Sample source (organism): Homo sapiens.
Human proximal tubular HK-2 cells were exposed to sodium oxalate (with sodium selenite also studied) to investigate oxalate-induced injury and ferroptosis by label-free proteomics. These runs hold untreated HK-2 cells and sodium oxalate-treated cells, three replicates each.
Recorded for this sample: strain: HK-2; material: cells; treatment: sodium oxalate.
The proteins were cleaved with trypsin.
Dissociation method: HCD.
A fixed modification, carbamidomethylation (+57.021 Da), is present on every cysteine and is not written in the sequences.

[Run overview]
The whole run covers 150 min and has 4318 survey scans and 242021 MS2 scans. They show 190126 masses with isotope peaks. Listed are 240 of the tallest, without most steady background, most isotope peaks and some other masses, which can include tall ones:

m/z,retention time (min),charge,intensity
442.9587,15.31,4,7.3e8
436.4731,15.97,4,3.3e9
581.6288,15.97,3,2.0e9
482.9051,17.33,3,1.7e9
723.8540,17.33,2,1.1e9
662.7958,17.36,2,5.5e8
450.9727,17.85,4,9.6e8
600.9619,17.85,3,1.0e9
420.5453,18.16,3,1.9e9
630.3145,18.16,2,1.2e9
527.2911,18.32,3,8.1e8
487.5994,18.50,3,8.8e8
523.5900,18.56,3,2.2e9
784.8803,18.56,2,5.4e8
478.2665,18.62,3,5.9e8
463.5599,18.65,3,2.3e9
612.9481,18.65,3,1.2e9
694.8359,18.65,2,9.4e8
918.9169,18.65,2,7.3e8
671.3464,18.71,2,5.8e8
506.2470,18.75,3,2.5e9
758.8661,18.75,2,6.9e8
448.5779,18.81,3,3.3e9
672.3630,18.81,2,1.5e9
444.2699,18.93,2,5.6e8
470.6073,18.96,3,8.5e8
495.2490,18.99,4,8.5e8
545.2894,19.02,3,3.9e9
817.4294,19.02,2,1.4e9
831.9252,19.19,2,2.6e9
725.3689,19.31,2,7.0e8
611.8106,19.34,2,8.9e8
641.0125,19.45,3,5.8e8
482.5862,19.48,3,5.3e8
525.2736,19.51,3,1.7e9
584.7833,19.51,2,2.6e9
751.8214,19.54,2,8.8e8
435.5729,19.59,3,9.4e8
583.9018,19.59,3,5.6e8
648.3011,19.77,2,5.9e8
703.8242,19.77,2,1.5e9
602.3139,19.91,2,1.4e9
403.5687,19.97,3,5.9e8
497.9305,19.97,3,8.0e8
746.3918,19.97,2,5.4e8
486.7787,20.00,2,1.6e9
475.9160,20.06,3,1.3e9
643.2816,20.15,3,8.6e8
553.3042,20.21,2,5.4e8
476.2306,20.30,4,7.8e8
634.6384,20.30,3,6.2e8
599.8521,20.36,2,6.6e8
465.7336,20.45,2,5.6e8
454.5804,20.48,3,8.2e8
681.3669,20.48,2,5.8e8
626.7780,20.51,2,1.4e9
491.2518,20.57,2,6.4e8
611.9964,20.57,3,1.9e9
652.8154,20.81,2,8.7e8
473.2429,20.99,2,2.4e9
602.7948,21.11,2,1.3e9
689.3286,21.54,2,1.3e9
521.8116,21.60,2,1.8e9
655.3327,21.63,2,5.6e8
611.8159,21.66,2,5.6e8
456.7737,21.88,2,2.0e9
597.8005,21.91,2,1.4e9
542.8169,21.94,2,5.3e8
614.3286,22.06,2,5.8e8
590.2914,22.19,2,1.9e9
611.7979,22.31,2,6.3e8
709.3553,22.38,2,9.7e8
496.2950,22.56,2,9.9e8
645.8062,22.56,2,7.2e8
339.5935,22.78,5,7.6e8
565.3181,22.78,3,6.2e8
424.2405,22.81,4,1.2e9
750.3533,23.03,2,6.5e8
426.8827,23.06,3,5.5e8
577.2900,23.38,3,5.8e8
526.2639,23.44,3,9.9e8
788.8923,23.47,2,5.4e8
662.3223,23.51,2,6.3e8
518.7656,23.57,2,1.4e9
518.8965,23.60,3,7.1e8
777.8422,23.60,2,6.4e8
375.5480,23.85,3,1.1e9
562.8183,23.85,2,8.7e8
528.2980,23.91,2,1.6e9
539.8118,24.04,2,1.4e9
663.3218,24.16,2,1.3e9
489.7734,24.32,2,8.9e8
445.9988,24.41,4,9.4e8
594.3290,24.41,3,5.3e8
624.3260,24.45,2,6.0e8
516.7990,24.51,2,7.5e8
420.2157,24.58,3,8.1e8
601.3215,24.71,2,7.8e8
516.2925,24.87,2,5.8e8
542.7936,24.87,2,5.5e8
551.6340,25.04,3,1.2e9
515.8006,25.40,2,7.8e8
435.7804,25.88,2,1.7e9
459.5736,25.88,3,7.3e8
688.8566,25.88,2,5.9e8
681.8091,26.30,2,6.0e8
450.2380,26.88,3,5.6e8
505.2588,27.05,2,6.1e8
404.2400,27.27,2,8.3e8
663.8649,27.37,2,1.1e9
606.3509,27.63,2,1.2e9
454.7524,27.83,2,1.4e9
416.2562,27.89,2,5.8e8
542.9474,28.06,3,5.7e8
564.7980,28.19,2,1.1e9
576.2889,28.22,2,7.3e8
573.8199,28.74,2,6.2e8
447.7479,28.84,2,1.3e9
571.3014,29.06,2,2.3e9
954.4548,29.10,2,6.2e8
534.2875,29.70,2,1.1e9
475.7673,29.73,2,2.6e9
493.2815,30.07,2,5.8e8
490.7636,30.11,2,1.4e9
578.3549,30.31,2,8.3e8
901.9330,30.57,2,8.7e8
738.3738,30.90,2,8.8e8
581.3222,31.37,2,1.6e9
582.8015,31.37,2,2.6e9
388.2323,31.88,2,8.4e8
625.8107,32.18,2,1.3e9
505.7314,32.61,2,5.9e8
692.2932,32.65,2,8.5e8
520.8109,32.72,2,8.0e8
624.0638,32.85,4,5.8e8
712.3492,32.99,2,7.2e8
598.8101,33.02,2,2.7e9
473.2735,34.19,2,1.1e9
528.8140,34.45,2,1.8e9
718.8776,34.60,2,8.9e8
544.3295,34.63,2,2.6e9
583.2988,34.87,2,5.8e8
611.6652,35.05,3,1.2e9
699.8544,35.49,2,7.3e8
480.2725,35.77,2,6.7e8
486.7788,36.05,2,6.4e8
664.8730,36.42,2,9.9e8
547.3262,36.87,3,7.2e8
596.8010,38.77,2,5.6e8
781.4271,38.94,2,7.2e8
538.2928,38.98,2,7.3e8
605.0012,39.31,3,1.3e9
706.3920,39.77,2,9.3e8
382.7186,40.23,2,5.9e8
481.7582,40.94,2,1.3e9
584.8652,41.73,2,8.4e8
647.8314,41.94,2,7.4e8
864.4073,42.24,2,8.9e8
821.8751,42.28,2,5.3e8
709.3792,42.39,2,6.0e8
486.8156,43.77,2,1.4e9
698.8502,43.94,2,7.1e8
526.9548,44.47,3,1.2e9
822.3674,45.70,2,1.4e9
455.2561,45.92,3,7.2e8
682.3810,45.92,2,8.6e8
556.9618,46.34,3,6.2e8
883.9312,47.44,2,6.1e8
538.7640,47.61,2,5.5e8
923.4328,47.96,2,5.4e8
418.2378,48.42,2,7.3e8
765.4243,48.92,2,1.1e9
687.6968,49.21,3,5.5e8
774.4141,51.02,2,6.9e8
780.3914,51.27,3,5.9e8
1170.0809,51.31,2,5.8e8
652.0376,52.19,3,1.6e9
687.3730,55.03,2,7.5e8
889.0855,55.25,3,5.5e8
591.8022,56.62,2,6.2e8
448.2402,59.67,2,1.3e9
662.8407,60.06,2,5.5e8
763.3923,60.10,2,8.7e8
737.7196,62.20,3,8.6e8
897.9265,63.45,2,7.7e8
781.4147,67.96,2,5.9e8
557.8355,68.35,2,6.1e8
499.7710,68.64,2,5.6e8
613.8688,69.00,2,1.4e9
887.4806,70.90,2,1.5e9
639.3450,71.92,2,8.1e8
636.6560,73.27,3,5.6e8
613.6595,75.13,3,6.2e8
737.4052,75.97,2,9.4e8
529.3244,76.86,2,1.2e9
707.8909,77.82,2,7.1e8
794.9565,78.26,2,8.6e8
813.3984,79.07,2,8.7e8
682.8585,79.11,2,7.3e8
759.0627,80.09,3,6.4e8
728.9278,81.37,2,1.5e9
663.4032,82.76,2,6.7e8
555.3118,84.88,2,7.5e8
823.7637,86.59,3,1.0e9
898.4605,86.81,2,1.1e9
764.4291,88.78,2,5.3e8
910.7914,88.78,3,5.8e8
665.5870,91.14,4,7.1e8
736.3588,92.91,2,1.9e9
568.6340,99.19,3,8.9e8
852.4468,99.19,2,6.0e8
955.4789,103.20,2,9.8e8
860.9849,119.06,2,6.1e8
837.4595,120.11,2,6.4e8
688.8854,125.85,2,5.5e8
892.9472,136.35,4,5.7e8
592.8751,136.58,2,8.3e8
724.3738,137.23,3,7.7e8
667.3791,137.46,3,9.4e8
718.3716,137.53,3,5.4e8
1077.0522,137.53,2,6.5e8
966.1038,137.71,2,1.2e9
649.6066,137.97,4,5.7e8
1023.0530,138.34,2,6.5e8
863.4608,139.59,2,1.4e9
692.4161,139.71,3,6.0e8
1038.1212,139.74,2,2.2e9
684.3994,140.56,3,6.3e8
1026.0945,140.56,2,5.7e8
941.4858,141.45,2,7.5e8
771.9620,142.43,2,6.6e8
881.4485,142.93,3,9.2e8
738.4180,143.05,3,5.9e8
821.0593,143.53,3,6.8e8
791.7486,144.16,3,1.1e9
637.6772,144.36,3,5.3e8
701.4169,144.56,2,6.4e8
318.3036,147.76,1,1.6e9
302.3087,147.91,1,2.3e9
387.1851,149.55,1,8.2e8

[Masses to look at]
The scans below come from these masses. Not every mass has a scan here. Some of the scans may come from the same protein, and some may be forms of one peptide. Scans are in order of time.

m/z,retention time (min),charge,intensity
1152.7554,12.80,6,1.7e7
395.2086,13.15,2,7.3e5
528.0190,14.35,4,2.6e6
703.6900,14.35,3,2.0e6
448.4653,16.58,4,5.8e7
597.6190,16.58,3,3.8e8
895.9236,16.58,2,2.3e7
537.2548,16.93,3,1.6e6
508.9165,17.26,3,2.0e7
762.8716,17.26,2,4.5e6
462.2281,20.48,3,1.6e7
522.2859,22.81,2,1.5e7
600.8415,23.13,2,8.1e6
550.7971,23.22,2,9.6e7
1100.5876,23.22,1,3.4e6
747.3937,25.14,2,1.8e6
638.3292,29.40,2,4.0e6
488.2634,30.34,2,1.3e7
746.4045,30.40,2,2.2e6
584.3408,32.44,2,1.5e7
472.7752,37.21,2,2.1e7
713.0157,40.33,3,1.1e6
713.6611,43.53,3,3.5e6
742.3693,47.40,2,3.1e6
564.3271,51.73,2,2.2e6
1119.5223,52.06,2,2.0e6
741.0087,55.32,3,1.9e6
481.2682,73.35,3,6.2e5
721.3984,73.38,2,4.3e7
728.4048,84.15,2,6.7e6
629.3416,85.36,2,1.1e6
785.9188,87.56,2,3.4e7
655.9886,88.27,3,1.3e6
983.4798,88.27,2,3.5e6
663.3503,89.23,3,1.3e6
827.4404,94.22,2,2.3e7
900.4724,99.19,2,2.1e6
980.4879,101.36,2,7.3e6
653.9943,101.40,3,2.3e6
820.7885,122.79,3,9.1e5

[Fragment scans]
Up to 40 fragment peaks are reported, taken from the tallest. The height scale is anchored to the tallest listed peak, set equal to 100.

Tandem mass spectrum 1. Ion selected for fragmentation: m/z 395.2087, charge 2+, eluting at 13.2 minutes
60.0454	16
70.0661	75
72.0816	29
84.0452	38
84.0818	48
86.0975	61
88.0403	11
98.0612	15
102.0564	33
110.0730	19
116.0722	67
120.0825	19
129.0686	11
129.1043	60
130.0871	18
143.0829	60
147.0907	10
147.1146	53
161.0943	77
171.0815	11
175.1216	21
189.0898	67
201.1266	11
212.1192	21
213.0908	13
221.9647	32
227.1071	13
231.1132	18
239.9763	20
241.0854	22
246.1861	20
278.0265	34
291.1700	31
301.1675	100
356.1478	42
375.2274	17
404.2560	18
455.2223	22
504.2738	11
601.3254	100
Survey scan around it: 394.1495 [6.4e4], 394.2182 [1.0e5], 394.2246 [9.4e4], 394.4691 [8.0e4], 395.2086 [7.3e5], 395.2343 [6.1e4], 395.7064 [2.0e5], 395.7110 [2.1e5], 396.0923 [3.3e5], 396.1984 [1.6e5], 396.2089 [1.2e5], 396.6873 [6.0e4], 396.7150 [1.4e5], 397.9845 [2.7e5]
Best candidate: STPEEVK
Probability correct: 0.99
From: Cofilin-1 (CFL1, P23528)
Explained peaks: 601.3254 = y5; 301.1675 = y5(2+); 161.0943 = a2; 70.0661 = immonium P; 189.0898 = b2; 129.1043 = y1-H2O; 147.1146 = y1; 84.0818 = immonium K-NH3; 356.1478 = internal PEE; 84.0452 = immonium E-H2O; 102.0564 = immonium E; 72.0816 = immonium V; 455.2223 = internal PEEV; 246.1861 = y2; 130.0871 = y1-NH3; 375.2274 = y3; 60.0454 = a1; 227.1071 = internal PE; 171.0815 = b2-H2O; 504.2738 = y4

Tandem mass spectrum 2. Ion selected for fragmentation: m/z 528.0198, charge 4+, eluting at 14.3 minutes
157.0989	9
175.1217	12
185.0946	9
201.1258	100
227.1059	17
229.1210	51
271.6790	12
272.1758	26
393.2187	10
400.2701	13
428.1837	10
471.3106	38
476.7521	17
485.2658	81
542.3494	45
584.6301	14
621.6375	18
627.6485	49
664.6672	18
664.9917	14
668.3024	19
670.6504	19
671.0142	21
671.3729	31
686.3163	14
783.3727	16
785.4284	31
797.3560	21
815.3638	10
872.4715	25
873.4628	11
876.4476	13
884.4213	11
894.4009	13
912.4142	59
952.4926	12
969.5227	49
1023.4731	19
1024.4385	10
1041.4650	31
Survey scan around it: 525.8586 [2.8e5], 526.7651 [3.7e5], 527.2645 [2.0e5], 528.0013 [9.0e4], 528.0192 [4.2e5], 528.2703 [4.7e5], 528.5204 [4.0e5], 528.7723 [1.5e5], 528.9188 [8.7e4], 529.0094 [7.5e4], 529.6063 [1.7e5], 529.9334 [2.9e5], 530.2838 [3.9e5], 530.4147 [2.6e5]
Best candidate: VEETDRPSPEPSNEAAKPR
Probability correct: 0.99
From: Opioid growth factor receptor-like protein 1 (OGFRL1, Q5TC84)
Explained peaks: 201.1258 = a2; 485.2658 = y9(2+); 229.1210 = b2; 627.6485 = y17(3+); 969.5227 = y9; 542.3494 = y5; 471.3106 = y4; 785.4284 = y7; 272.1758 = y2; 872.4715 = y8; 670.6504 = y18(3+); 227.1059 = internal PE; 476.7521 = y9-NH3(2+); 584.6301 = y16(3+); 876.4476 = y16(2+); 400.2701 = y3; 271.6790 = y5(2+); 952.4926 = y9-NH3; 175.1217 = y1; 393.2187 = y7(2+); 428.1837 = internal EPSN; 157.0989 = internal PS-CO; 185.0946 = internal PS

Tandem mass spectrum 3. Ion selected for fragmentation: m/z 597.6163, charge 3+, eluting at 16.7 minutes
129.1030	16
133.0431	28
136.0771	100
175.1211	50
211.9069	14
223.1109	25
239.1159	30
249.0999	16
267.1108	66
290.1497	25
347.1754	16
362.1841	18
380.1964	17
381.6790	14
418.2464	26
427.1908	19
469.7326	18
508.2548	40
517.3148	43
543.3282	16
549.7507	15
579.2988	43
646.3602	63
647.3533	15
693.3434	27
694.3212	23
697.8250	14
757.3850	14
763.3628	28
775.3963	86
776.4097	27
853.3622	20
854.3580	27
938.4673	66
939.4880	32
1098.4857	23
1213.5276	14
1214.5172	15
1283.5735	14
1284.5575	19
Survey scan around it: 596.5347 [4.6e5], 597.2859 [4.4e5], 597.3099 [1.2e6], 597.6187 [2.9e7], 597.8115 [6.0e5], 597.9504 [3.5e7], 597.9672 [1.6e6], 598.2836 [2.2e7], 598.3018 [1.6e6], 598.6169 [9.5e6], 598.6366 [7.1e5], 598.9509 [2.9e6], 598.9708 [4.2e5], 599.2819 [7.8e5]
Best candidate: HELQANCYEEVKDR
Probability correct: 0.99
From: Cofilin-1 (CFL1, P23528)
Explained peaks: 136.0771 = immonium Y; 775.3963 = y6; 938.4673 = y7; 267.1108 = b2; 646.3602 = y5; 175.1211 = y1; 517.3148 = y4; 579.2988 = b5; 508.2548 = b4; 239.1159 = a2; 133.0431 = immonium C(cam); 693.3434 = b6; 418.2464 = y3; 290.1497 = y2; 1098.4857 = y8; 853.3622 = b7; 427.1908 = b7(2+); 362.1841 = b3-H2O; 469.7326 = y7(2+); 380.1964 = b3; 347.1754 = b6(2+); 249.0999 = b2-H2O; 549.7507 = y8(2+); 1283.5735 = y10; 757.3850 = y6-H2O

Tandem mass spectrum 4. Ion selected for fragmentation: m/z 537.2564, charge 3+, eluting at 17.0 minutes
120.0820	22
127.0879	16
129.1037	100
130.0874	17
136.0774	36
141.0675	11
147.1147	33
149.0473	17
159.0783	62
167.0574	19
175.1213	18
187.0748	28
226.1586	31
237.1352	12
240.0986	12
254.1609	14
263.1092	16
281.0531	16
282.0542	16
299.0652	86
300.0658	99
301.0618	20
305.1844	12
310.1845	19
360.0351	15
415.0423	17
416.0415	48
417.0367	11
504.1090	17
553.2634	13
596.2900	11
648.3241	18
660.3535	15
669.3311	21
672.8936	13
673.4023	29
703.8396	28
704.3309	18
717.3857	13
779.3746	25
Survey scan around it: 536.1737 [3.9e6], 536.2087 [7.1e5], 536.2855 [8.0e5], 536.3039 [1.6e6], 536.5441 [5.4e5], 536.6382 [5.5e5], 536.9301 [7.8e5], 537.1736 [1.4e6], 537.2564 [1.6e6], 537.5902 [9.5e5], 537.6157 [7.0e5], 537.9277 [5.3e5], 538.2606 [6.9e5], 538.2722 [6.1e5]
Best candidate: DAQDEKEQLNEYK
Probability correct: 0.55
From: Plectin (PLEC, Q15149), if the peptide is right
Explained peaks: 129.1037 = y1-H2O; 159.0783 = a2; 136.0774 = immonium Y; 147.1147 = y1; 187.0748 = b2; 648.3241 = y5-H2O; 130.0874 = y1-NH3; 553.2634 = y4

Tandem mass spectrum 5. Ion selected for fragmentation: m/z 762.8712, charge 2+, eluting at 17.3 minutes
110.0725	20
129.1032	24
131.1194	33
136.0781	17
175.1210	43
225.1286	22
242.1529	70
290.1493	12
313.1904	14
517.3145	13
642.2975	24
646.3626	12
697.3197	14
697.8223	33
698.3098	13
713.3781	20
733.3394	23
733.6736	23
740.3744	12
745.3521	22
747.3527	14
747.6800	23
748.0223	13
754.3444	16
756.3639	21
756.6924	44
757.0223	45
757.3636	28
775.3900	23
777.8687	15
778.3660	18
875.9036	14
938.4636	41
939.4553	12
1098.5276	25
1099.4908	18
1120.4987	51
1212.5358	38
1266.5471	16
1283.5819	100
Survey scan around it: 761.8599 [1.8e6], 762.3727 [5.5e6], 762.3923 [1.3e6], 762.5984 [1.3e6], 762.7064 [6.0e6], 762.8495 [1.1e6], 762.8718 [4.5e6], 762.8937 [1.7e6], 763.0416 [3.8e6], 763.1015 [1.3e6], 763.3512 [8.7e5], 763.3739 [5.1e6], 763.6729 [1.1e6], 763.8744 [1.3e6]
Against scan 3, the neutral mass is about 266.10 Da lighter. The peaks in common include scan 3's y1, y2, y4, y5, y7 and y10. Shifted by that mass: that scan's b4 to 242.1529 (b2 here), b5 to 313.1904 (b3 here).
Best candidate: LQANCYEEVKDR
Probability correct: 0.99
From: Cofilin-1 (CFL1, P23528)
Explained peaks: 1283.5819 = y10; 242.1529 = b2; 175.1210 = y1; 938.4636 = y7; 1212.5358 = y9; 642.2975 = y10(2+); 225.1286 = b2-NH3; 136.0781 = immonium Y; 1266.5471 = y10-NH3; 697.3197 = y11-H2O(2+); 313.1904 = b3; 517.3145 = y4; 290.1493 = y2; 646.3626 = y5

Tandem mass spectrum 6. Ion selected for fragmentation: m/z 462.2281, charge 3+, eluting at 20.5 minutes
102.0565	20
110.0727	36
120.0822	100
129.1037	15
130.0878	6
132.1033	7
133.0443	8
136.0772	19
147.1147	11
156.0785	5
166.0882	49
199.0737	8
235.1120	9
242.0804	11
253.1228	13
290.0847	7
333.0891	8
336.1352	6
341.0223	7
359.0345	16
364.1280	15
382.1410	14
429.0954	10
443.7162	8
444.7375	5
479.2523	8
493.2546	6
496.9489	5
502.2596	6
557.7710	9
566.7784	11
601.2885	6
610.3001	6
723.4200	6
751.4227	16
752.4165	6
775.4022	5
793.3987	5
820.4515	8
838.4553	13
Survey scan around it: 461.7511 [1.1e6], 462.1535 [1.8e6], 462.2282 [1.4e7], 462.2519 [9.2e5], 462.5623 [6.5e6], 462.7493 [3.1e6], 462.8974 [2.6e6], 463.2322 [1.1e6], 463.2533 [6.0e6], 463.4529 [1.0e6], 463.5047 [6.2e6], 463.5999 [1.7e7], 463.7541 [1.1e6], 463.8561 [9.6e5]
Best candidate: EDHPARPTVESF
Probability correct: 0.75
From: Plectin (PLEC, Q15149), if the peptide is right
Explained peaks: 120.0822 = immonium F; 166.0882 = y1; 110.0727 = immonium H; 102.0565 = a1; 364.1280 = b3-H2O; 382.1410 = b3; 253.1228 = y2; 566.7784 = b10(2+); 557.7710 = b10-H2O(2+); 235.1120 = y2-H2O; 443.7162 = b8-H2O(2+); 601.2885 = b11-H2O(2+); 493.2546 = b9-H2O(2+); 502.2596 = b9(2+); 610.3001 = b11(2+); 444.7375 = y8-H2O(2+)

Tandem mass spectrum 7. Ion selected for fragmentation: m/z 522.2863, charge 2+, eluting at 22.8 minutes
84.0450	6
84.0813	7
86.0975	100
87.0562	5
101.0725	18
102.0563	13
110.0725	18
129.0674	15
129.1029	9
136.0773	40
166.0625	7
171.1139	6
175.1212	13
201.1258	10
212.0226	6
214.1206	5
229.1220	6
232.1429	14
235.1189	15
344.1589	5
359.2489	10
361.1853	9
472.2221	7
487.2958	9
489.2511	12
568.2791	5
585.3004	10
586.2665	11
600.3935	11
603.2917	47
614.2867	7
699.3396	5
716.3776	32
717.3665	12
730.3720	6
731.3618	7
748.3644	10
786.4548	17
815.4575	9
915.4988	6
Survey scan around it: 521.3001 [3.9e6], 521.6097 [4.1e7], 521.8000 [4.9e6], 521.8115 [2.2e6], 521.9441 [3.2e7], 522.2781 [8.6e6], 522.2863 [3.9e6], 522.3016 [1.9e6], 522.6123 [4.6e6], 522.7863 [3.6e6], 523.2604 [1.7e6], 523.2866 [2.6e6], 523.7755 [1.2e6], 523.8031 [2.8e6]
Best candidate: GAEGELQALR
Probability correct: 0.90
From: Plectin (PLEC, Q15149)
Explained peaks: 86.0975 = immonium L/I; 101.0725 = a2; 786.4548 = y7; 129.0674 = b2; 102.0563 = immonium E; 175.1212 = y1; 600.3935 = y5; 915.4988 = y8; 84.0450 = immonium E-H2O

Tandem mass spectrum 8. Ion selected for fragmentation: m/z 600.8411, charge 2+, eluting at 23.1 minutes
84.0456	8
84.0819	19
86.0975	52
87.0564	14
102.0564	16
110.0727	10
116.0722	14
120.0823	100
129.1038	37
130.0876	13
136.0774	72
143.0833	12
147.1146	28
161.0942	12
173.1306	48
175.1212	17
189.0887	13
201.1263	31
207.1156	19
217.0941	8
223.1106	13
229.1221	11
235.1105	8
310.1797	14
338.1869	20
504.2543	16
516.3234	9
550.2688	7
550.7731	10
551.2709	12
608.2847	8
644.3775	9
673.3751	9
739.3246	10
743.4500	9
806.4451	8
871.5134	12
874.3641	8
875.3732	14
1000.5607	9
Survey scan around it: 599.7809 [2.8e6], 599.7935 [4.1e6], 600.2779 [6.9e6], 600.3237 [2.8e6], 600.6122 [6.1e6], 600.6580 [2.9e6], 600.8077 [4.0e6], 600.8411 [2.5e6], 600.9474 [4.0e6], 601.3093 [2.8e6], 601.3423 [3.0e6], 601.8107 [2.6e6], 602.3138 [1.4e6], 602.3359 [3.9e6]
Best candidate: SLEGAVQAGQLK
Probability correct: 0.99
From: Plectin (PLEC, Q15149)
Explained peaks: 86.0975 = immonium L/I; 173.1306 = a2; 129.1038 = y1-H2O; 201.1263 = b2; 147.1146 = y1; 84.0819 = immonium K-NH3; 102.0564 = immonium E; 130.0876 = y1-NH3; 871.5134 = y9; 1000.5607 = y10; 644.3775 = y6; 516.3234 = y5; 743.4500 = y7; 84.0456 = immonium E-H2O

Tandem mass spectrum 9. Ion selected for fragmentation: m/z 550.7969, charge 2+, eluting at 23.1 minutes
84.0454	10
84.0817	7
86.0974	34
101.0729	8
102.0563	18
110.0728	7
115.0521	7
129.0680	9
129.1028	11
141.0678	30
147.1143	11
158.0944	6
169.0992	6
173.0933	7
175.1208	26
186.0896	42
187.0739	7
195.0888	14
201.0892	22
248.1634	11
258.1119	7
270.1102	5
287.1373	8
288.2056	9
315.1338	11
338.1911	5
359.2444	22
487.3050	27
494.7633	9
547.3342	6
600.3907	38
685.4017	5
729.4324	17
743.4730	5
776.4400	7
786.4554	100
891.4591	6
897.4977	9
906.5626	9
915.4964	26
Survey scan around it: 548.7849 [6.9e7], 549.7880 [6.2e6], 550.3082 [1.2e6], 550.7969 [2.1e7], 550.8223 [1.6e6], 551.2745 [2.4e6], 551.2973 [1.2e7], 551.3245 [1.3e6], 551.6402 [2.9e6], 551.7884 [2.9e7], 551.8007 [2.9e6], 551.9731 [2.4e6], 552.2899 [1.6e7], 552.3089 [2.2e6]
Relative to scan 7, the neutral mass is about 57.02 Da heavier. Recurring here: scan 7's y1, y5, y7 and y8. Shifted by that mass: scan 7's b2 to 186.0896 (b3 here).
Best candidate: GGAEGELQALR
Probability correct: 0.99
From: Plectin (PLEC, Q15149)
Explained peaks: 786.4554 = y7; 186.0896 = b3; 600.3907 = y5; 86.0974 = immonium L/I; 487.3050 = y4; 915.4964 = y8; 175.1208 = y1; 359.2444 = y3; 201.0892 = internal AE; 102.0563 = immonium E; 729.4324 = y6; 315.1338 = b4; 84.0454 = immonium E-H2O; 288.2056 = y2; 129.0680 = internal GA; 897.4977 = y8-H2O; 287.1373 = a4; 101.0729 = immonium Q; 173.0933 = internal AE-CO; 115.0521 = b2; 187.0739 = internal EG; 258.1119 = internal GAE; 158.0944 = a3

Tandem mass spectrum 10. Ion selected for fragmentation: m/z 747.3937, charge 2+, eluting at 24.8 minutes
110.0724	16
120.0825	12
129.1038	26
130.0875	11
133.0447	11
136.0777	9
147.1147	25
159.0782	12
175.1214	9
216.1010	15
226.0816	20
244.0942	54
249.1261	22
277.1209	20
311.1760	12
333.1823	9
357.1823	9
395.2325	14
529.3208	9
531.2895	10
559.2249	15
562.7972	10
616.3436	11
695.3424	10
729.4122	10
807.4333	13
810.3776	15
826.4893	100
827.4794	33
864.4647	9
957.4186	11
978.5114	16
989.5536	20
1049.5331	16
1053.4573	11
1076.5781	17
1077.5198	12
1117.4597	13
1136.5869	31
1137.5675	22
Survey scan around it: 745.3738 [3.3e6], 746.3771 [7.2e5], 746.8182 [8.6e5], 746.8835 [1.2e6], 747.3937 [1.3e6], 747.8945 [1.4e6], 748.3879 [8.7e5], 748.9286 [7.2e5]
Best candidate: VGSSSSYPISPAVSR
Probability correct: 0.90
From: Plectin (PLEC, Q15149)
Explained peaks: 826.4893 = y8; 129.1038 = a2; 989.5536 = y9; 1076.5781 = y10; 395.2325 = internal PISP; 616.3436 = y6; 729.4122 = y7; 529.3208 = y5; 175.1214 = y1; 136.0777 = immonium Y

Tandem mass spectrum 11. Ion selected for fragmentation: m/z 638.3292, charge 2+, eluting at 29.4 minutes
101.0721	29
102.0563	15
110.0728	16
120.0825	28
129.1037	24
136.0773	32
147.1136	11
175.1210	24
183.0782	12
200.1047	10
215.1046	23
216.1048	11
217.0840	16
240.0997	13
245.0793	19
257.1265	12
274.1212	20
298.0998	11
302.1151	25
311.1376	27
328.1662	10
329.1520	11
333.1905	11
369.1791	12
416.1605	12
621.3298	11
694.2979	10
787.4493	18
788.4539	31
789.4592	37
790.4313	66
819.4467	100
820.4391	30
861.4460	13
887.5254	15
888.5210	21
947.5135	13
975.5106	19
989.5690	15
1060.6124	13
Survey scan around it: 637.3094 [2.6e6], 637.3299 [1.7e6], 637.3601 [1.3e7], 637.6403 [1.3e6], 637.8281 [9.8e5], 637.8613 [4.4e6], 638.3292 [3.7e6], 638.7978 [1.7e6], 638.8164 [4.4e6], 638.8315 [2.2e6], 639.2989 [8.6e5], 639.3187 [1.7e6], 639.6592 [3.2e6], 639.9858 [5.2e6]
Best candidate: EAQQPTFDALR
Probability correct: 0.65
From: Plectin (PLEC, Q15149), if the peptide is right
Explained peaks: 819.4467 = y7; 101.0721 = immonium Q; 120.0825 = immonium F; 311.1376 = b3-H2O; 175.1210 = y1; 102.0563 = a1; 183.0782 = b2-H2O; 329.1520 = b3; 621.3298 = y5

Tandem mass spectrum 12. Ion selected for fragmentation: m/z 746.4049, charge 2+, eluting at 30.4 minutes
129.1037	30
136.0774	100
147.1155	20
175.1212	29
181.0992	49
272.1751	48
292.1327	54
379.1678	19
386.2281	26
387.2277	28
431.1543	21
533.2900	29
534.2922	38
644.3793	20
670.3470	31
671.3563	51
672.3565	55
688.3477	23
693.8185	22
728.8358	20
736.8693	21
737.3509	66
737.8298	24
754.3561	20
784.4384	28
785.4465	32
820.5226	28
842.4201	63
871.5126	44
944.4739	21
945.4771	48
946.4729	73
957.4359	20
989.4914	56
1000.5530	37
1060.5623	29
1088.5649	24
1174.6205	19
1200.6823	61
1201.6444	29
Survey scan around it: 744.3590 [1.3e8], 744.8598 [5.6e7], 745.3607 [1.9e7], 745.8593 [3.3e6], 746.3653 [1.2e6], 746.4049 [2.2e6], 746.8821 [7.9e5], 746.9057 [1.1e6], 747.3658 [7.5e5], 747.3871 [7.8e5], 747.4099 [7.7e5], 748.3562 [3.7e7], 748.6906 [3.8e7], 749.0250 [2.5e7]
Compared with scan 8, the neutral mass is about 291.13 Da heavier. Shared peaks include scan 8's y1, y6, y9 and y10.
Best candidate: YQSLEGAVQAGQLK
Probability correct: 0.90
From: Plectin (PLEC, Q15149)
Explained peaks: 136.0774 = immonium Y; 1200.6823 = y12; 292.1327 = b2; 871.5126 = y9; 1000.5530 = y10; 129.1037 = y1-H2O; 644.3793 = y6; 147.1155 = y1; 379.1678 = b3

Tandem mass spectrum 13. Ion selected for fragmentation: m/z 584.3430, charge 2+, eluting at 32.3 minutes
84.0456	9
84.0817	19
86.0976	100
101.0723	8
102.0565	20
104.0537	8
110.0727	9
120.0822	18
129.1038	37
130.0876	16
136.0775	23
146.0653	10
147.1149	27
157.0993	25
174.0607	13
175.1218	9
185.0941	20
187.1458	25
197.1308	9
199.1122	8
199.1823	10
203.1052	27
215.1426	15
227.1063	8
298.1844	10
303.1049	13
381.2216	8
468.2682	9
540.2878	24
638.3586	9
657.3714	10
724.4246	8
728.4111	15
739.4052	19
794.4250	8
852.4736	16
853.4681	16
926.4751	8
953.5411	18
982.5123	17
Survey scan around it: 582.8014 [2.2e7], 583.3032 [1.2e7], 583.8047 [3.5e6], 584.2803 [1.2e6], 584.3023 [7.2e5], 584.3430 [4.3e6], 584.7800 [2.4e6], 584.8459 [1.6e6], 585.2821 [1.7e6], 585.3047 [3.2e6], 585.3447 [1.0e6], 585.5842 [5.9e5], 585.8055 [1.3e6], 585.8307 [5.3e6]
Best candidate: LTTLTSQYIK
Probability correct: 0.99
From: Plectin (PLEC, Q15149)
Explained peaks: 86.0976 = immonium L/I; 129.1038 = y1-H2O; 147.1149 = y1; 203.1052 = internal TT; 187.1458 = a2; 136.0775 = immonium Y; 185.0941 = internal TT-H2O; 84.0817 = immonium K-NH3; 739.4052 = y6; 953.5411 = y8; 130.0876 = y1-NH3; 215.1426 = b2; 298.1844 = b3-H2O; 84.0456 = immonium Q-NH3; 197.1308 = b2-H2O; 638.3586 = y5; 468.2682 = y8-H2O(2+); 101.0723 = immonium Q

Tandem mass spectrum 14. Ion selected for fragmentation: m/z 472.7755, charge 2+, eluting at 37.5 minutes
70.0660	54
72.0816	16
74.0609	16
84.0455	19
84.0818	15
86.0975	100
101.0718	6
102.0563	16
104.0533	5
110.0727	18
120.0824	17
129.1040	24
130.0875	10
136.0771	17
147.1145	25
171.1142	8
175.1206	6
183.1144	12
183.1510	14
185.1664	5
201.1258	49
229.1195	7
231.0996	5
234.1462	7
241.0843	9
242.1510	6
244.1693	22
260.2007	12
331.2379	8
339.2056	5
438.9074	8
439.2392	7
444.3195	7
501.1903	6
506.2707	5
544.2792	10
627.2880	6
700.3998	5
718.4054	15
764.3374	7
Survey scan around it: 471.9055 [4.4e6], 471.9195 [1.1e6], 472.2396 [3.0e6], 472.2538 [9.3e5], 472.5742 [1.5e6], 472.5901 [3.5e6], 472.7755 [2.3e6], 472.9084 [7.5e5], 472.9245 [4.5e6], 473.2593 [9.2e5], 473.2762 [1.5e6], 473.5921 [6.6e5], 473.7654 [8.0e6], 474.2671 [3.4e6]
Best candidate: EEEILALK
Probability correct: 0.70
From: Plectin (PLEC, Q15149), if the peptide is right
Explained peaks: 86.0975 = immonium L/I; 147.1145 = y1; 129.1040 = y1-H2O; 84.0455 = immonium E-H2O; 102.0563 = a1; 84.0818 = immonium K-NH3; 260.2007 = y2; 130.0875 = y1-NH3; 241.0843 = b2-H2O; 331.2379 = y3; 444.3195 = y4; 231.0996 = a2

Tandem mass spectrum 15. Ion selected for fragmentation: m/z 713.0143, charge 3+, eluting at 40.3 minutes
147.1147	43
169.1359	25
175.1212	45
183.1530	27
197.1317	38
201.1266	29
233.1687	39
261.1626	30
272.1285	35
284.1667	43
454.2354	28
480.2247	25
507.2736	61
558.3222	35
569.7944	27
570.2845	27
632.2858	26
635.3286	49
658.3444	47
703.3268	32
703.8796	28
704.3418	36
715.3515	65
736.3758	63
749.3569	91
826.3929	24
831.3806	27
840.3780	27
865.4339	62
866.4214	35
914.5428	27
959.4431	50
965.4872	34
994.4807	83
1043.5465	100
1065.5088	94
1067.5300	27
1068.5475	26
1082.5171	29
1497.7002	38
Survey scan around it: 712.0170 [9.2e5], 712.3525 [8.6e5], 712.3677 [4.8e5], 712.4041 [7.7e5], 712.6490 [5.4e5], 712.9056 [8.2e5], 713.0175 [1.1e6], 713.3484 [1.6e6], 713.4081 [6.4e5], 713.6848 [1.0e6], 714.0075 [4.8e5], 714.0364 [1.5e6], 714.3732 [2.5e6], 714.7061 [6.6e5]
Best candidate: DKEQMAQQLAEETQGFQR
Probability correct: 0.90
From: Plectin (PLEC, Q15149)
Explained peaks: 1065.5088 = y9; 994.4807 = y8; 736.3758 = y6; 865.4339 = y7; 507.2736 = y4; 959.4431 = b8; 635.3286 = y5; 175.1212 = y1; 703.3268 = b6; 831.3806 = b7; 632.2858 = b5; 480.2247 = b8(2+)

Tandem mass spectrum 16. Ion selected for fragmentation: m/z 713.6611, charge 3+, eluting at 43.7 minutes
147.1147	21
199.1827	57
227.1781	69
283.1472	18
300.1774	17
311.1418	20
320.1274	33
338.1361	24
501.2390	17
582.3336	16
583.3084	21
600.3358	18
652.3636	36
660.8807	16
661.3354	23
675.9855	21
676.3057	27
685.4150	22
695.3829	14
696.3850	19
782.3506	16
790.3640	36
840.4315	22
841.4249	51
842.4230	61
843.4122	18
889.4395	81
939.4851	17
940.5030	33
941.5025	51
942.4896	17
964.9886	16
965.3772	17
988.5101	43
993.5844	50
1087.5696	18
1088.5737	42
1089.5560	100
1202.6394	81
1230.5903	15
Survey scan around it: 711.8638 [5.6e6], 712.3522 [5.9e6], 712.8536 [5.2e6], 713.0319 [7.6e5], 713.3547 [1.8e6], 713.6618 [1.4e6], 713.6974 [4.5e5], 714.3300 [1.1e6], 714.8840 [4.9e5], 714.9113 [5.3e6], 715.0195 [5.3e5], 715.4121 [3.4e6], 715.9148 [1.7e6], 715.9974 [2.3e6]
Best candidate: IPSFMCQAGDFTNHNGTGGK
Probability correct: 0.25
From: Peptidyl-prolyl cis-trans isomerase F, mitochondrial (PPIF, P30405), if the peptide is right
Explained peaks: 147.1147 = y1

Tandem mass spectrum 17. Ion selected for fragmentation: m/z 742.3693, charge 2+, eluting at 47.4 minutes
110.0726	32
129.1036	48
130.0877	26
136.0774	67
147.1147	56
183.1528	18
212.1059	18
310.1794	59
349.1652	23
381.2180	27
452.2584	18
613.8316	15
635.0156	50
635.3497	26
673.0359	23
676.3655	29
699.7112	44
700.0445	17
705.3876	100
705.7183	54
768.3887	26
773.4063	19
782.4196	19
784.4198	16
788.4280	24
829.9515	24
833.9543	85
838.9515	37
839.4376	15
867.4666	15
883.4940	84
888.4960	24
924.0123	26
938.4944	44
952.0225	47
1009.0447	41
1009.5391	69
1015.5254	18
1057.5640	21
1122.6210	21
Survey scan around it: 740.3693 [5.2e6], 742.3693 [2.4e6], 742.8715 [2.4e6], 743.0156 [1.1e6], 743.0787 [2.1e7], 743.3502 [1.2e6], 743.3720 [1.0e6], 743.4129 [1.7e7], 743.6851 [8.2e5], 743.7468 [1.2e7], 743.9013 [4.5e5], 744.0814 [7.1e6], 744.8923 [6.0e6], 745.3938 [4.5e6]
Best candidate: GSGCLAGIYLEDTK
Probability correct: 0.90
From: Plectin (PLEC, Q15149)
Explained peaks: 1009.5391 = y9; 136.0774 = immonium Y; 147.1147 = y1; 129.1036 = y1-H2O; 938.4944 = y8; 768.3887 = y6; 130.0877 = y1-NH3; 1122.6210 = y10

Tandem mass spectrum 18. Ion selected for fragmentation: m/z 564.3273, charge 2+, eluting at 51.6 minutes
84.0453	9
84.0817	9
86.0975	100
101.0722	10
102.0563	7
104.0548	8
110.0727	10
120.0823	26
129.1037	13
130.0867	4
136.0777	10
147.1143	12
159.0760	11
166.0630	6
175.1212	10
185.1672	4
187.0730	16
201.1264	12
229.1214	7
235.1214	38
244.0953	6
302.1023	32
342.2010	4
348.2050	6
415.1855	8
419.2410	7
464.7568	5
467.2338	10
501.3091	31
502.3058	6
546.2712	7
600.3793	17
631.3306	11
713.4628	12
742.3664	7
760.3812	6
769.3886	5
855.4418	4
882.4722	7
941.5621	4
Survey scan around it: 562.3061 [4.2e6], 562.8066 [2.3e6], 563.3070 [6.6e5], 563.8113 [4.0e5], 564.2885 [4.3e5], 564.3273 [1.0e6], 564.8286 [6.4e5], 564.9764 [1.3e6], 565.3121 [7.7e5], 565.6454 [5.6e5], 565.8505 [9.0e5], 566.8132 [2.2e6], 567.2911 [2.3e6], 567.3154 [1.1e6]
Best candidate: DADLLVPASVK
Probability correct: 0.99
From: PH-interacting protein (PHIP, Q8WWQ0)
Explained peaks: 86.0975 = immonium L/I; 302.1023 = b3; 501.3091 = y5; 600.3793 = y6; 187.0730 = b2; 129.1037 = y1-H2O; 713.4628 = y7; 147.1143 = y1; 201.1264 = internal DL-CO; 159.0760 = a2; 84.0817 = immonium K-NH3; 415.1855 = b4; 229.1214 = internal DL; 882.4722 = b9; 130.0867 = y1-NH3; 941.5621 = y9

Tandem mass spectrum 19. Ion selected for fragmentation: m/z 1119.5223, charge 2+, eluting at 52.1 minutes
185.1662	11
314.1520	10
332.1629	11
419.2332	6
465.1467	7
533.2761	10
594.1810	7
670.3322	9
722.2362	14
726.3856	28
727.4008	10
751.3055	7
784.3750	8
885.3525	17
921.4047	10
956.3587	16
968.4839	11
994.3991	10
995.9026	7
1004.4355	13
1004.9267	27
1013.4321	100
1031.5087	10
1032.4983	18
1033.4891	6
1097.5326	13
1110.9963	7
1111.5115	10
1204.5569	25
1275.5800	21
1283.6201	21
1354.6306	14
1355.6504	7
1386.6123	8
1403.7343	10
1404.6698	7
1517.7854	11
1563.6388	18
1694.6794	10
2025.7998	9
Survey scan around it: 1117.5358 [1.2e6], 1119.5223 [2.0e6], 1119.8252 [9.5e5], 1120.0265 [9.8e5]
Best candidate: VIPSFMCQAGDFTNHNGTGGK
Probability correct: 0.99
From: Peptidyl-prolyl cis-trans isomerase F, mitochondrial (PPIF, P30405)
Explained peaks: 1013.4321 = y19(2+); 1004.9267 = y19-NH3(2+); 1204.5569 = y12; 1275.5800 = y13; 1563.6388 = y15; 1032.4983 = y10; 1004.4355 = y19-H2O(2+); 332.1629 = internal PSF; 185.1662 = a2; 533.2761 = y6; 1694.6794 = y16; 921.4047 = y17(2+); 314.1520 = internal PSF-H2O; 670.3322 = y7; 1386.6123 = y14-NH3; 784.3750 = y8; 1110.9963 = p-NH3(2+); 419.2332 = y5

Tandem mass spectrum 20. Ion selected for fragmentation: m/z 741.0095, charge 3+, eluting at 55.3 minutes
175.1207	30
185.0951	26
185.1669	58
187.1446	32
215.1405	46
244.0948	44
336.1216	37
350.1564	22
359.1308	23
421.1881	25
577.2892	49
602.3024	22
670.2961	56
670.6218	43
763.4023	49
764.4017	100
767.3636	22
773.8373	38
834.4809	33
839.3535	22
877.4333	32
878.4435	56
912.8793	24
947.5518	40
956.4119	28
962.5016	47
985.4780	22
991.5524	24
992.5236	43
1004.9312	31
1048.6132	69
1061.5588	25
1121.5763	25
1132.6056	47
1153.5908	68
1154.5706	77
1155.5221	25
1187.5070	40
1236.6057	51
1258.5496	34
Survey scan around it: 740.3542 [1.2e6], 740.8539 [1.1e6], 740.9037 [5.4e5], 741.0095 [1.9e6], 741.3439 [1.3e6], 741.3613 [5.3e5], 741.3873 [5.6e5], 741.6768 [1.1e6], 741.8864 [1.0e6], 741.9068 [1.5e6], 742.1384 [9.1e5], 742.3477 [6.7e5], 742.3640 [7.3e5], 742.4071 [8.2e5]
Best candidate: VIPSFMCQAGDFTNHN(-nh3)GTGGK
Probability correct: 0.20
Lower-ranked matches: VIPSFMCQAGDFTN(-nh3)HNGTGGK (confidence 0.20)
From: Peptidyl-prolyl cis-trans isomerase F, mitochondrial (PPIF, P30405), if the peptide is right
Explained peaks for the leading candidate: 185.1669 = a2; 1187.5070 = y12; 1258.5496 = y13; 1004.9312 = y19(2+); 912.8793 = y17(2+); 839.3535 = y16(2+)

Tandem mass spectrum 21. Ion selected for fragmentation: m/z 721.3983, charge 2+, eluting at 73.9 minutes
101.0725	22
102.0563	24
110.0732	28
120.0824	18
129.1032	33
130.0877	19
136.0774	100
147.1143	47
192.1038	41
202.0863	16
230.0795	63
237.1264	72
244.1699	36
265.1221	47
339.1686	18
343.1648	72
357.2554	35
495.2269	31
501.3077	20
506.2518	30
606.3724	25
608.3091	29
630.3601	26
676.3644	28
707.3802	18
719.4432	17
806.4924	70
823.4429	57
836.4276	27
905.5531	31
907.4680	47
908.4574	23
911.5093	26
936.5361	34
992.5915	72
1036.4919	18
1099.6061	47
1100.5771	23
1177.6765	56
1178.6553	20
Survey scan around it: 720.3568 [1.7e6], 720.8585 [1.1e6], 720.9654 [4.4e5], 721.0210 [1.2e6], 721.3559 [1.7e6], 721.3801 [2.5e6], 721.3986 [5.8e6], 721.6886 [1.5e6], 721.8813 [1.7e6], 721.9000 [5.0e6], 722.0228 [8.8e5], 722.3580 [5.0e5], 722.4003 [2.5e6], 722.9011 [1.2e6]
Best candidate: YTGQSVSLFQALK
Probability correct: 0.99
From: Plectin (PLEC, Q15149)
Explained peaks: 136.0774 = immonium Y; 992.5915 = y9; 237.1264 = a2; 806.4924 = y7; 1177.6765 = y11; 147.1143 = y1; 265.1221 = b2; 129.1032 = y1-H2O; 905.5531 = y8; 836.4276 = b8; 606.3724 = y5; 101.0725 = immonium Q; 130.0877 = y1-NH3; 120.0824 = immonium F; 719.4432 = y6

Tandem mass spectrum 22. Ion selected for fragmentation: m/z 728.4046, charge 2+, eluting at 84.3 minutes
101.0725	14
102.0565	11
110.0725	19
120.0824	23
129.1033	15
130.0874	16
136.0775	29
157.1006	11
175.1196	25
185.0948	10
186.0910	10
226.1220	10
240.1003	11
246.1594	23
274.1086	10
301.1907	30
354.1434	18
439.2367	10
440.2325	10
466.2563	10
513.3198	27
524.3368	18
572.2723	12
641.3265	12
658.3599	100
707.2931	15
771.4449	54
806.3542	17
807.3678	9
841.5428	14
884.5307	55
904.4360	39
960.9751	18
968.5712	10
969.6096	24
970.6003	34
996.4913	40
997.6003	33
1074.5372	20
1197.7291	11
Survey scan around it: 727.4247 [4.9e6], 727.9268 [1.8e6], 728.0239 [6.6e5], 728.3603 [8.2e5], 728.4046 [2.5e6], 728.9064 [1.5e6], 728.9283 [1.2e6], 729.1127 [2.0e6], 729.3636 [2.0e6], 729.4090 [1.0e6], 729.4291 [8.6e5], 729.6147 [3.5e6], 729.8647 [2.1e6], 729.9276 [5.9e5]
Best candidate: DGTGQLLLPLSDAR
Probability correct: 0.99
From: Plectin (PLEC, Q15149)
Explained peaks: 658.3599 = y6; 884.5307 = y8; 771.4449 = y7; 997.6003 = y9; 175.1196 = y1; 246.1594 = y2; 101.0725 = immonium Q; 572.2723 = b6; 641.3265 = y6-NH3; 274.1086 = b3

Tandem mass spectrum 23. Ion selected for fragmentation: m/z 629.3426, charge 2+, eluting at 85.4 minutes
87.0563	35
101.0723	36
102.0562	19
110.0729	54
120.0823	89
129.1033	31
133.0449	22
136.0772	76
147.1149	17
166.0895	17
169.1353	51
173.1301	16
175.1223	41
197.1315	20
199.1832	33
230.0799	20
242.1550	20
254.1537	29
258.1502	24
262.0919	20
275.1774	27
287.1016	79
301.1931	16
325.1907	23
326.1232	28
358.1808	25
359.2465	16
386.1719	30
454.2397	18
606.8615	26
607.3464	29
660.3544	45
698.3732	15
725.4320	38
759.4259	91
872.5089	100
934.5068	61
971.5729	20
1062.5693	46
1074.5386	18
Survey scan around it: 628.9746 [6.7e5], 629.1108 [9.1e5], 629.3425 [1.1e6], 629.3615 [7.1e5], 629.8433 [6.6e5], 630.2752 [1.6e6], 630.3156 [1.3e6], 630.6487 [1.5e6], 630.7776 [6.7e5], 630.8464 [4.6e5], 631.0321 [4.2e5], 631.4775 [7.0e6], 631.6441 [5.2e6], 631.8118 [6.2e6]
Best candidate: DGNVIVWDLAR
Probability correct: 0.99
From: PH-interacting protein (PHIP, Q8WWQ0)
Explained peaks: 872.5089 = y7; 759.4259 = y6; 287.1016 = b3; 660.3544 = y5; 175.1223 = y1; 87.0563 = immonium N; 386.1719 = b4; 971.5729 = y8; 359.2465 = y3

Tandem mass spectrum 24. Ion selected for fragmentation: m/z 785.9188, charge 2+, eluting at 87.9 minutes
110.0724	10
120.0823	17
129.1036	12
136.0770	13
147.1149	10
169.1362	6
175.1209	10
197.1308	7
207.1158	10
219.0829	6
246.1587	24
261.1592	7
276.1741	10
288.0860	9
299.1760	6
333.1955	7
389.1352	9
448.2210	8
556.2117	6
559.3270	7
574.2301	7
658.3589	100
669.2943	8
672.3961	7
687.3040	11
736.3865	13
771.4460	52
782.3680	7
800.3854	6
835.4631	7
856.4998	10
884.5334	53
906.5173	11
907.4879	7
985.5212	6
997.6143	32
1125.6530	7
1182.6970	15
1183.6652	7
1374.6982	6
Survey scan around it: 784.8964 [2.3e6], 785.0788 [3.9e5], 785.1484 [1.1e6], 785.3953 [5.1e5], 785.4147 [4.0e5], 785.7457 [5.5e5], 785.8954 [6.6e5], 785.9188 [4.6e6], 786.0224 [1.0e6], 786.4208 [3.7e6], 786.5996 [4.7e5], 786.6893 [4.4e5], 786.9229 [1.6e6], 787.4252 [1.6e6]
Compared with scan 22, this peptide measures about 115.03 Da heavier. Shared peaks include that scan's y1, y2, y6, y7, y8 and y9. Shifted by that mass: scan 22's b3 to 389.1352 (b4 here), b6 to 687.3040 (b7 here).
Best candidate: DDGTGQLLLPLSDAR
Probability correct: 0.99
From: Plectin (PLEC, Q15149)
Explained peaks: 658.3589 = y6; 884.5334 = y8; 771.4460 = y7; 997.6143 = y9; 246.1587 = y2; 1182.6970 = y11; 687.3040 = b7; 175.1209 = y1; 288.0860 = b3; 389.1352 = b4; 448.2210 = y4; 669.2943 = b7-H2O; 800.3854 = b8; 299.1760 = internal GQL; 556.2117 = b6-H2O

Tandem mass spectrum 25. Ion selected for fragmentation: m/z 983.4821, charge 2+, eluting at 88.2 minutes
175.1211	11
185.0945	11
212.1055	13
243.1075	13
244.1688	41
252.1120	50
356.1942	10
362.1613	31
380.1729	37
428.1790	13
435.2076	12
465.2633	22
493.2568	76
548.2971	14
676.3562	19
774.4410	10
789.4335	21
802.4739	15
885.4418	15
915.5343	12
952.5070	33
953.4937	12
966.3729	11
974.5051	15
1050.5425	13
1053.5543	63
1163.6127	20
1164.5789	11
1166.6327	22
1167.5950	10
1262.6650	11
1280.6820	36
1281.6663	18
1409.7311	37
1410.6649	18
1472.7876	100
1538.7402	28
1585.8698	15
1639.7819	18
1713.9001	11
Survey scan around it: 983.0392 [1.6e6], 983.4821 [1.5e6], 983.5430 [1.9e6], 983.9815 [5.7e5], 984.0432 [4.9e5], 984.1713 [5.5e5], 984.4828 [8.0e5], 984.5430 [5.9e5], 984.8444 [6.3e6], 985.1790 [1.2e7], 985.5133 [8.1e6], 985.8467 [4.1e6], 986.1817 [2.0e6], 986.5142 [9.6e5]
Best candidate: DPNTEENLTYLQLMER
Probability correct: 0.99
From: Plectin (PLEC, Q15149)
Explained peaks: 1053.5543 = y8; 1409.7311 = y11; 1280.6820 = y10; 952.5070 = y7; 1538.7402 = y12; 1166.6327 = y9; 789.4335 = y6; 676.3562 = y5; 1639.7819 = y13; 548.2971 = y4; 428.1790 = b4; 435.2076 = y3; 185.0945 = a2; 1262.6650 = y10-H2O; 175.1211 = y1

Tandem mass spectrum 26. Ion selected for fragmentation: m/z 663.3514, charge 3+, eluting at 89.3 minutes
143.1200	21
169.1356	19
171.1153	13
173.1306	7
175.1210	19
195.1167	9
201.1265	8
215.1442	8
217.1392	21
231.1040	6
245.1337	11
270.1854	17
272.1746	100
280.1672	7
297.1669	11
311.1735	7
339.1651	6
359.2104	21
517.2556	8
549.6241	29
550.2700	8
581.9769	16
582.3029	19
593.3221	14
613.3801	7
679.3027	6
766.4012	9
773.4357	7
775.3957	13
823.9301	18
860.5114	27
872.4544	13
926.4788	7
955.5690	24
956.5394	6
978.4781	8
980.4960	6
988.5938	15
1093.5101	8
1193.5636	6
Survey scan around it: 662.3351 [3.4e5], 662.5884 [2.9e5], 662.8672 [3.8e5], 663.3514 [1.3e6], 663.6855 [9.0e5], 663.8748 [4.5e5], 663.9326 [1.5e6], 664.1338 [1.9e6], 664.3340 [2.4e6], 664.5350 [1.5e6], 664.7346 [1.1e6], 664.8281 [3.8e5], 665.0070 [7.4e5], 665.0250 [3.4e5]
Best candidate: LMPPPFLVDVDGNPHPSR
Probability correct: 0.90
From: PH-interacting protein (PHIP, Q8WWQ0)
Explained peaks: 549.6241 = y15(3+); 359.2104 = y3; 217.1392 = a2; 175.1210 = y1; 823.9301 = y15(2+); 593.3221 = y5; 872.4544 = y16(2+); 775.3957 = y14(2+); 297.1669 = y5(2+); 245.1337 = b2; 766.4012 = y14-H2O(2+); 1093.5101 = y10; 978.4781 = y9

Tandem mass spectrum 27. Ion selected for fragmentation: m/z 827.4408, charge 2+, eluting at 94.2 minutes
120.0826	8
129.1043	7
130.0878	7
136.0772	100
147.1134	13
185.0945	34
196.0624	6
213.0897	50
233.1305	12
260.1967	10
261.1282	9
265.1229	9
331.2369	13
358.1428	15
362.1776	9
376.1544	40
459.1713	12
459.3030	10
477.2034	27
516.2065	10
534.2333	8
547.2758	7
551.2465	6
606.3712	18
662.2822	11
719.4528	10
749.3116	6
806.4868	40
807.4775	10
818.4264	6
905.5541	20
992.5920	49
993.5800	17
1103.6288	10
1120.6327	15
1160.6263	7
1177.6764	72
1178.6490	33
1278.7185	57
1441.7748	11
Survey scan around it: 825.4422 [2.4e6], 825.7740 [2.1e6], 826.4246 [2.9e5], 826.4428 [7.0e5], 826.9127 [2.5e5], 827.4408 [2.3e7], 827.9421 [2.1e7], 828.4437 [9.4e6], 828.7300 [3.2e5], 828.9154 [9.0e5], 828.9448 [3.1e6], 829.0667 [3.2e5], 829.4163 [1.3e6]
Relative to scan 21, the neutral mass is about 212.09 Da heavier. Shared peaks include scan 21's y1, y5, y6, y7, y8, y9 and y11. Shifted by that mass: scan 21's b2 to 477.2034 (b4 here).
Best candidate: DPYTGQSVSLFQALK
Probability correct: 0.99
From: Plectin (PLEC, Q15149)
Explained peaks: 136.0772 = immonium Y; 1177.6764 = y11; 1278.7185 = y12; 213.0897 = b2; 992.5920 = y9; 806.4868 = y7; 376.1544 = b3; 185.0945 = a2; 477.2034 = b4; 905.5541 = y8; 606.3712 = y5; 358.1428 = b3-H2O; 1120.6327 = y10; 331.2369 = y3; 147.1134 = y1; 233.1305 = internal PY-CO; 1441.7748 = y13; 662.2822 = b6; 719.4528 = y6; 459.3030 = y4; 516.2065 = b5-H2O; 260.1967 = y2; 1103.6288 = y10-NH3; 261.1282 = internal PY; 362.1776 = internal PYT; 265.1229 = internal YT; 534.2333 = b5; 120.0826 = immonium F; 129.1043 = y1-H2O; 130.0878 = y1-NH3; 1160.6263 = y11-NH3; 818.4264 = p-H2O(2+); 749.3116 = b7

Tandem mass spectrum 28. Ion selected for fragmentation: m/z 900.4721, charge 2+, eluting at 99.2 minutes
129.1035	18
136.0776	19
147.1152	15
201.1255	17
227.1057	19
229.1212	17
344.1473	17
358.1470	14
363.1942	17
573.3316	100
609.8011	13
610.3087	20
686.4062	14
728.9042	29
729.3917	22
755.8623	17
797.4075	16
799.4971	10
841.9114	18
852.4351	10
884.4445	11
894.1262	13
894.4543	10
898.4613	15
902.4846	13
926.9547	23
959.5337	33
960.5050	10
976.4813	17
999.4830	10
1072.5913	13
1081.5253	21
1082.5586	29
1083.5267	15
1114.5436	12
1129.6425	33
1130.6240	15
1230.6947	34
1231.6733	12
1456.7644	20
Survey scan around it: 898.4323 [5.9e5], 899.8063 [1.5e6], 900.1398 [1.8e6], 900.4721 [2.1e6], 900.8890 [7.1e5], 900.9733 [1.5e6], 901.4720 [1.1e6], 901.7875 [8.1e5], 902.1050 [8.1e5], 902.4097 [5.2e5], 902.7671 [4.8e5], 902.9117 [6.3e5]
Best candidate: VEDPETGLCLLPLTDK
Probability correct: 0.99
From: Plectin (PLEC, Q15149)
Explained peaks: 573.3316 = y5; 1230.6947 = y11; 959.5337 = y8; 1129.6425 = y10; 728.9042 = y13(2+); 1456.7644 = y13; 227.1057 = internal PE; 841.9114 = y15-H2O(2+); 129.1035 = y1-H2O; 229.1212 = b2; 363.1942 = y3; 201.1255 = a2; 344.1473 = b3; 147.1152 = y1; 686.4062 = y6; 1072.5913 = y9; 1114.5436 = b10; 799.4971 = y7

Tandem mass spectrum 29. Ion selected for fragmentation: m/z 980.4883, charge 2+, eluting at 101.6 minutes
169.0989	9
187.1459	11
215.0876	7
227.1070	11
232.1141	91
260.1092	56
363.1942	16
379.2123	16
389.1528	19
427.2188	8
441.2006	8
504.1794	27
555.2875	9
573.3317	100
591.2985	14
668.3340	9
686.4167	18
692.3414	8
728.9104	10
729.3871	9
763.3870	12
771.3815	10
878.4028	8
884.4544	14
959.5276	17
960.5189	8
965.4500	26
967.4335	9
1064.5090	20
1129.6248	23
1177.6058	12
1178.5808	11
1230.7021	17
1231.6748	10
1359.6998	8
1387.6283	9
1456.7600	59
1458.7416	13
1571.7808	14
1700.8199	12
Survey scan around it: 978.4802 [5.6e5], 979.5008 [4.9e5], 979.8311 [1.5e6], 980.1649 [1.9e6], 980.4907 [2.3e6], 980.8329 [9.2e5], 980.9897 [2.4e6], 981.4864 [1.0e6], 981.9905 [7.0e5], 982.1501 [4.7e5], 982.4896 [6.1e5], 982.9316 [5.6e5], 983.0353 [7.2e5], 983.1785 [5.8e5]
Compared with scan 28, the neutral mass is about 160.03 Da heavier. The peaks in common include that scan's y3, y5, y6, y8, y10 and y13. Moved by the same mass: scan 28's b2 to 389.1528 (b3 here), b3 to 504.1794 (b4 here).
Best candidate: CVEDPETGLCLLPLTDK
Probability correct: 0.99
From: Plectin (PLEC, Q15149)
Explained peaks: 573.3317 = y5; 232.1141 = a2; 1456.7600 = y13; 260.1092 = b2; 504.1794 = b4; 1129.6248 = y10; 389.1528 = b3; 686.4167 = y6; 959.5276 = y8; 363.1942 = y3; 1571.7808 = y14; 1700.8199 = y15; 1387.6283 = b12; 427.2188 = internal PLTD; 441.2006 = internal VEDP; 1359.6998 = y12

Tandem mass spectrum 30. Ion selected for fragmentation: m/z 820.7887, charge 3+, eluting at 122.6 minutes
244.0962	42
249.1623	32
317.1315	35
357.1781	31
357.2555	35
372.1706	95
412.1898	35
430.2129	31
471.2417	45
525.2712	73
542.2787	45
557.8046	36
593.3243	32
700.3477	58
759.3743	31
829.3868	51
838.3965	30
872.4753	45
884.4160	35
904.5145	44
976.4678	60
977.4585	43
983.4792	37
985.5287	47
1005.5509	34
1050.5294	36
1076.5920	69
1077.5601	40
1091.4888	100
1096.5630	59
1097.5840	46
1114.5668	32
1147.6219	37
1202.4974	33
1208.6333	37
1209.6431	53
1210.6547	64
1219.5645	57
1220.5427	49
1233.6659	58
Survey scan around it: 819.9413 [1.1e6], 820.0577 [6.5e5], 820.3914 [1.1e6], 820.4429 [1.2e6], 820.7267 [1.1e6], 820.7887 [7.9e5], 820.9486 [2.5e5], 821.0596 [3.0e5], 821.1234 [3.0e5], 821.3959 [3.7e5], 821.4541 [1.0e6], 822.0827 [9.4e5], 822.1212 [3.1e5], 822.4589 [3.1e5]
Best candidate: RPGTAFELLEAQAATGYVIDPIK
Probability correct: 0.90
From: Plectin (PLEC, Q15149)
Explained peaks: 1076.5920 = y10; 1096.5630 = b10-H2O; 985.5287 = b9; 1097.5840 = b10-NH3; 872.4753 = b8; 904.5145 = y8; 1147.6219 = y11; 557.8046 = b10(2+); 357.2555 = y3; 1005.5509 = y9; 593.3243 = b11(2+); 759.3743 = b7

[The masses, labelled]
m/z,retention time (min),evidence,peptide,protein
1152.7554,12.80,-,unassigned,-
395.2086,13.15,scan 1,STPEEVK,CFL1
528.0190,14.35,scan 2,VEETDRPSPEPSNEAAKPR,OGFRL1
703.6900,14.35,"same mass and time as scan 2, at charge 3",VEETDRPSPEPSNEAAKPR,OGFRL1
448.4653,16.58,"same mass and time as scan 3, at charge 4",HELQANCYEEVKDR,CFL1
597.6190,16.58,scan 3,HELQANCYEEVKDR,CFL1
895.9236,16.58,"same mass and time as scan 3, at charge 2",HELQANCYEEVKDR,CFL1
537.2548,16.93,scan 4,DAQDEKEQLNEYK (uncertain),"PLEC, if the peptide is right"
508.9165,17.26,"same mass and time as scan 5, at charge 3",LQANCYEEVKDR,CFL1
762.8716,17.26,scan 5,LQANCYEEVKDR,CFL1
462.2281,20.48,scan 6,EDHPARPTVESF (uncertain),"PLEC, if the peptide is right"
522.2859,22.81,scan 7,GAEGELQALR,PLEC
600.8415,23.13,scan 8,SLEGAVQAGQLK,PLEC
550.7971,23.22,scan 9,GGAEGELQALR,PLEC
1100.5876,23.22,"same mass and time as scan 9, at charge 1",GGAEGELQALR,PLEC
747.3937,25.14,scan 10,VGSSSSYPISPAVSR,PLEC
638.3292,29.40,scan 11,EAQQPTFDALR (uncertain),"PLEC, if the peptide is right"
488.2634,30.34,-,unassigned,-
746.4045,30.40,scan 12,YQSLEGAVQAGQLK,PLEC
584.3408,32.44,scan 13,LTTLTSQYIK,PLEC
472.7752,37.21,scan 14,EEEILALK (uncertain),"PLEC, if the peptide is right"
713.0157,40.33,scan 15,DKEQMAQQLAEETQGFQR,PLEC
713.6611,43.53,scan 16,IPSFMCQAGDFTNHNGTGGK (only a guess),"PPIF, if the peptide is right"
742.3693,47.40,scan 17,GSGCLAGIYLEDTK,PLEC
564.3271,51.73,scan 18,DADLLVPASVK,PHIP
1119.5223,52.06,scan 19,VIPSFMCQAGDFTNHNGTGGK,PPIF
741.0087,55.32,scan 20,VIPSFMCQAGDFTNHN(-nh3)GTGGK (only a guess),"PPIF, if the peptide is right"
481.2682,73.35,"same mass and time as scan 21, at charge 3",YTGQSVSLFQALK,PLEC
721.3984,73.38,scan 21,YTGQSVSLFQALK,PLEC
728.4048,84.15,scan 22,DGTGQLLLPLSDAR,PLEC
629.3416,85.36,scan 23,DGNVIVWDLAR,PHIP
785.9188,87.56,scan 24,DDGTGQLLLPLSDAR,PLEC
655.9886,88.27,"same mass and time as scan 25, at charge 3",DPNTEENLTYLQLMER,PLEC
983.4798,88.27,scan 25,DPNTEENLTYLQLMER,PLEC
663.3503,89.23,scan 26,LMPPPFLVDVDGNPHPSR,PHIP
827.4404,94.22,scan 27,DPYTGQSVSLFQALK,PLEC
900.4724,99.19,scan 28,VEDPETGLCLLPLTDK,PLEC
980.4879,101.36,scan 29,CVEDPETGLCLLPLTDK,PLEC
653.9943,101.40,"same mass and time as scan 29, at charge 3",CVEDPETGLCLLPLTDK,PLEC
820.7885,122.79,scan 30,RPGTAFELLEAQAATGYVIDPIK,PLEC

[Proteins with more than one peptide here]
- Scans 1, 3 and 5: 3 peptides of Cofilin-1 (CFL1, P23528). These scans cover residues 24-30 and 133-146 of its 166 residues.
- Scans 7, 8, 9, 10, 12, 13, 15, 17, 21, 22, 24, 25, 27, 28, 29 and 30: 16 peptides of Plectin (PLEC, Q15149). These scans cover residues 480-493, 1463-1472, 1606-1616, 2486-2503, 3008-3024, 3244-3258, 3490-3503, 4004-4018, 4096-4118, 4229-4244 and 4387-4401 of its 4684 residues. Scans 4, 6, 11 and 14 may belong here too.
- Scans 18, 23 and 26: 3 peptides of PH-interacting protein (PHIP, Q8WWQ0). These scans cover residues 488-498, 584-601 and 1726-1736 of its 1821 residues.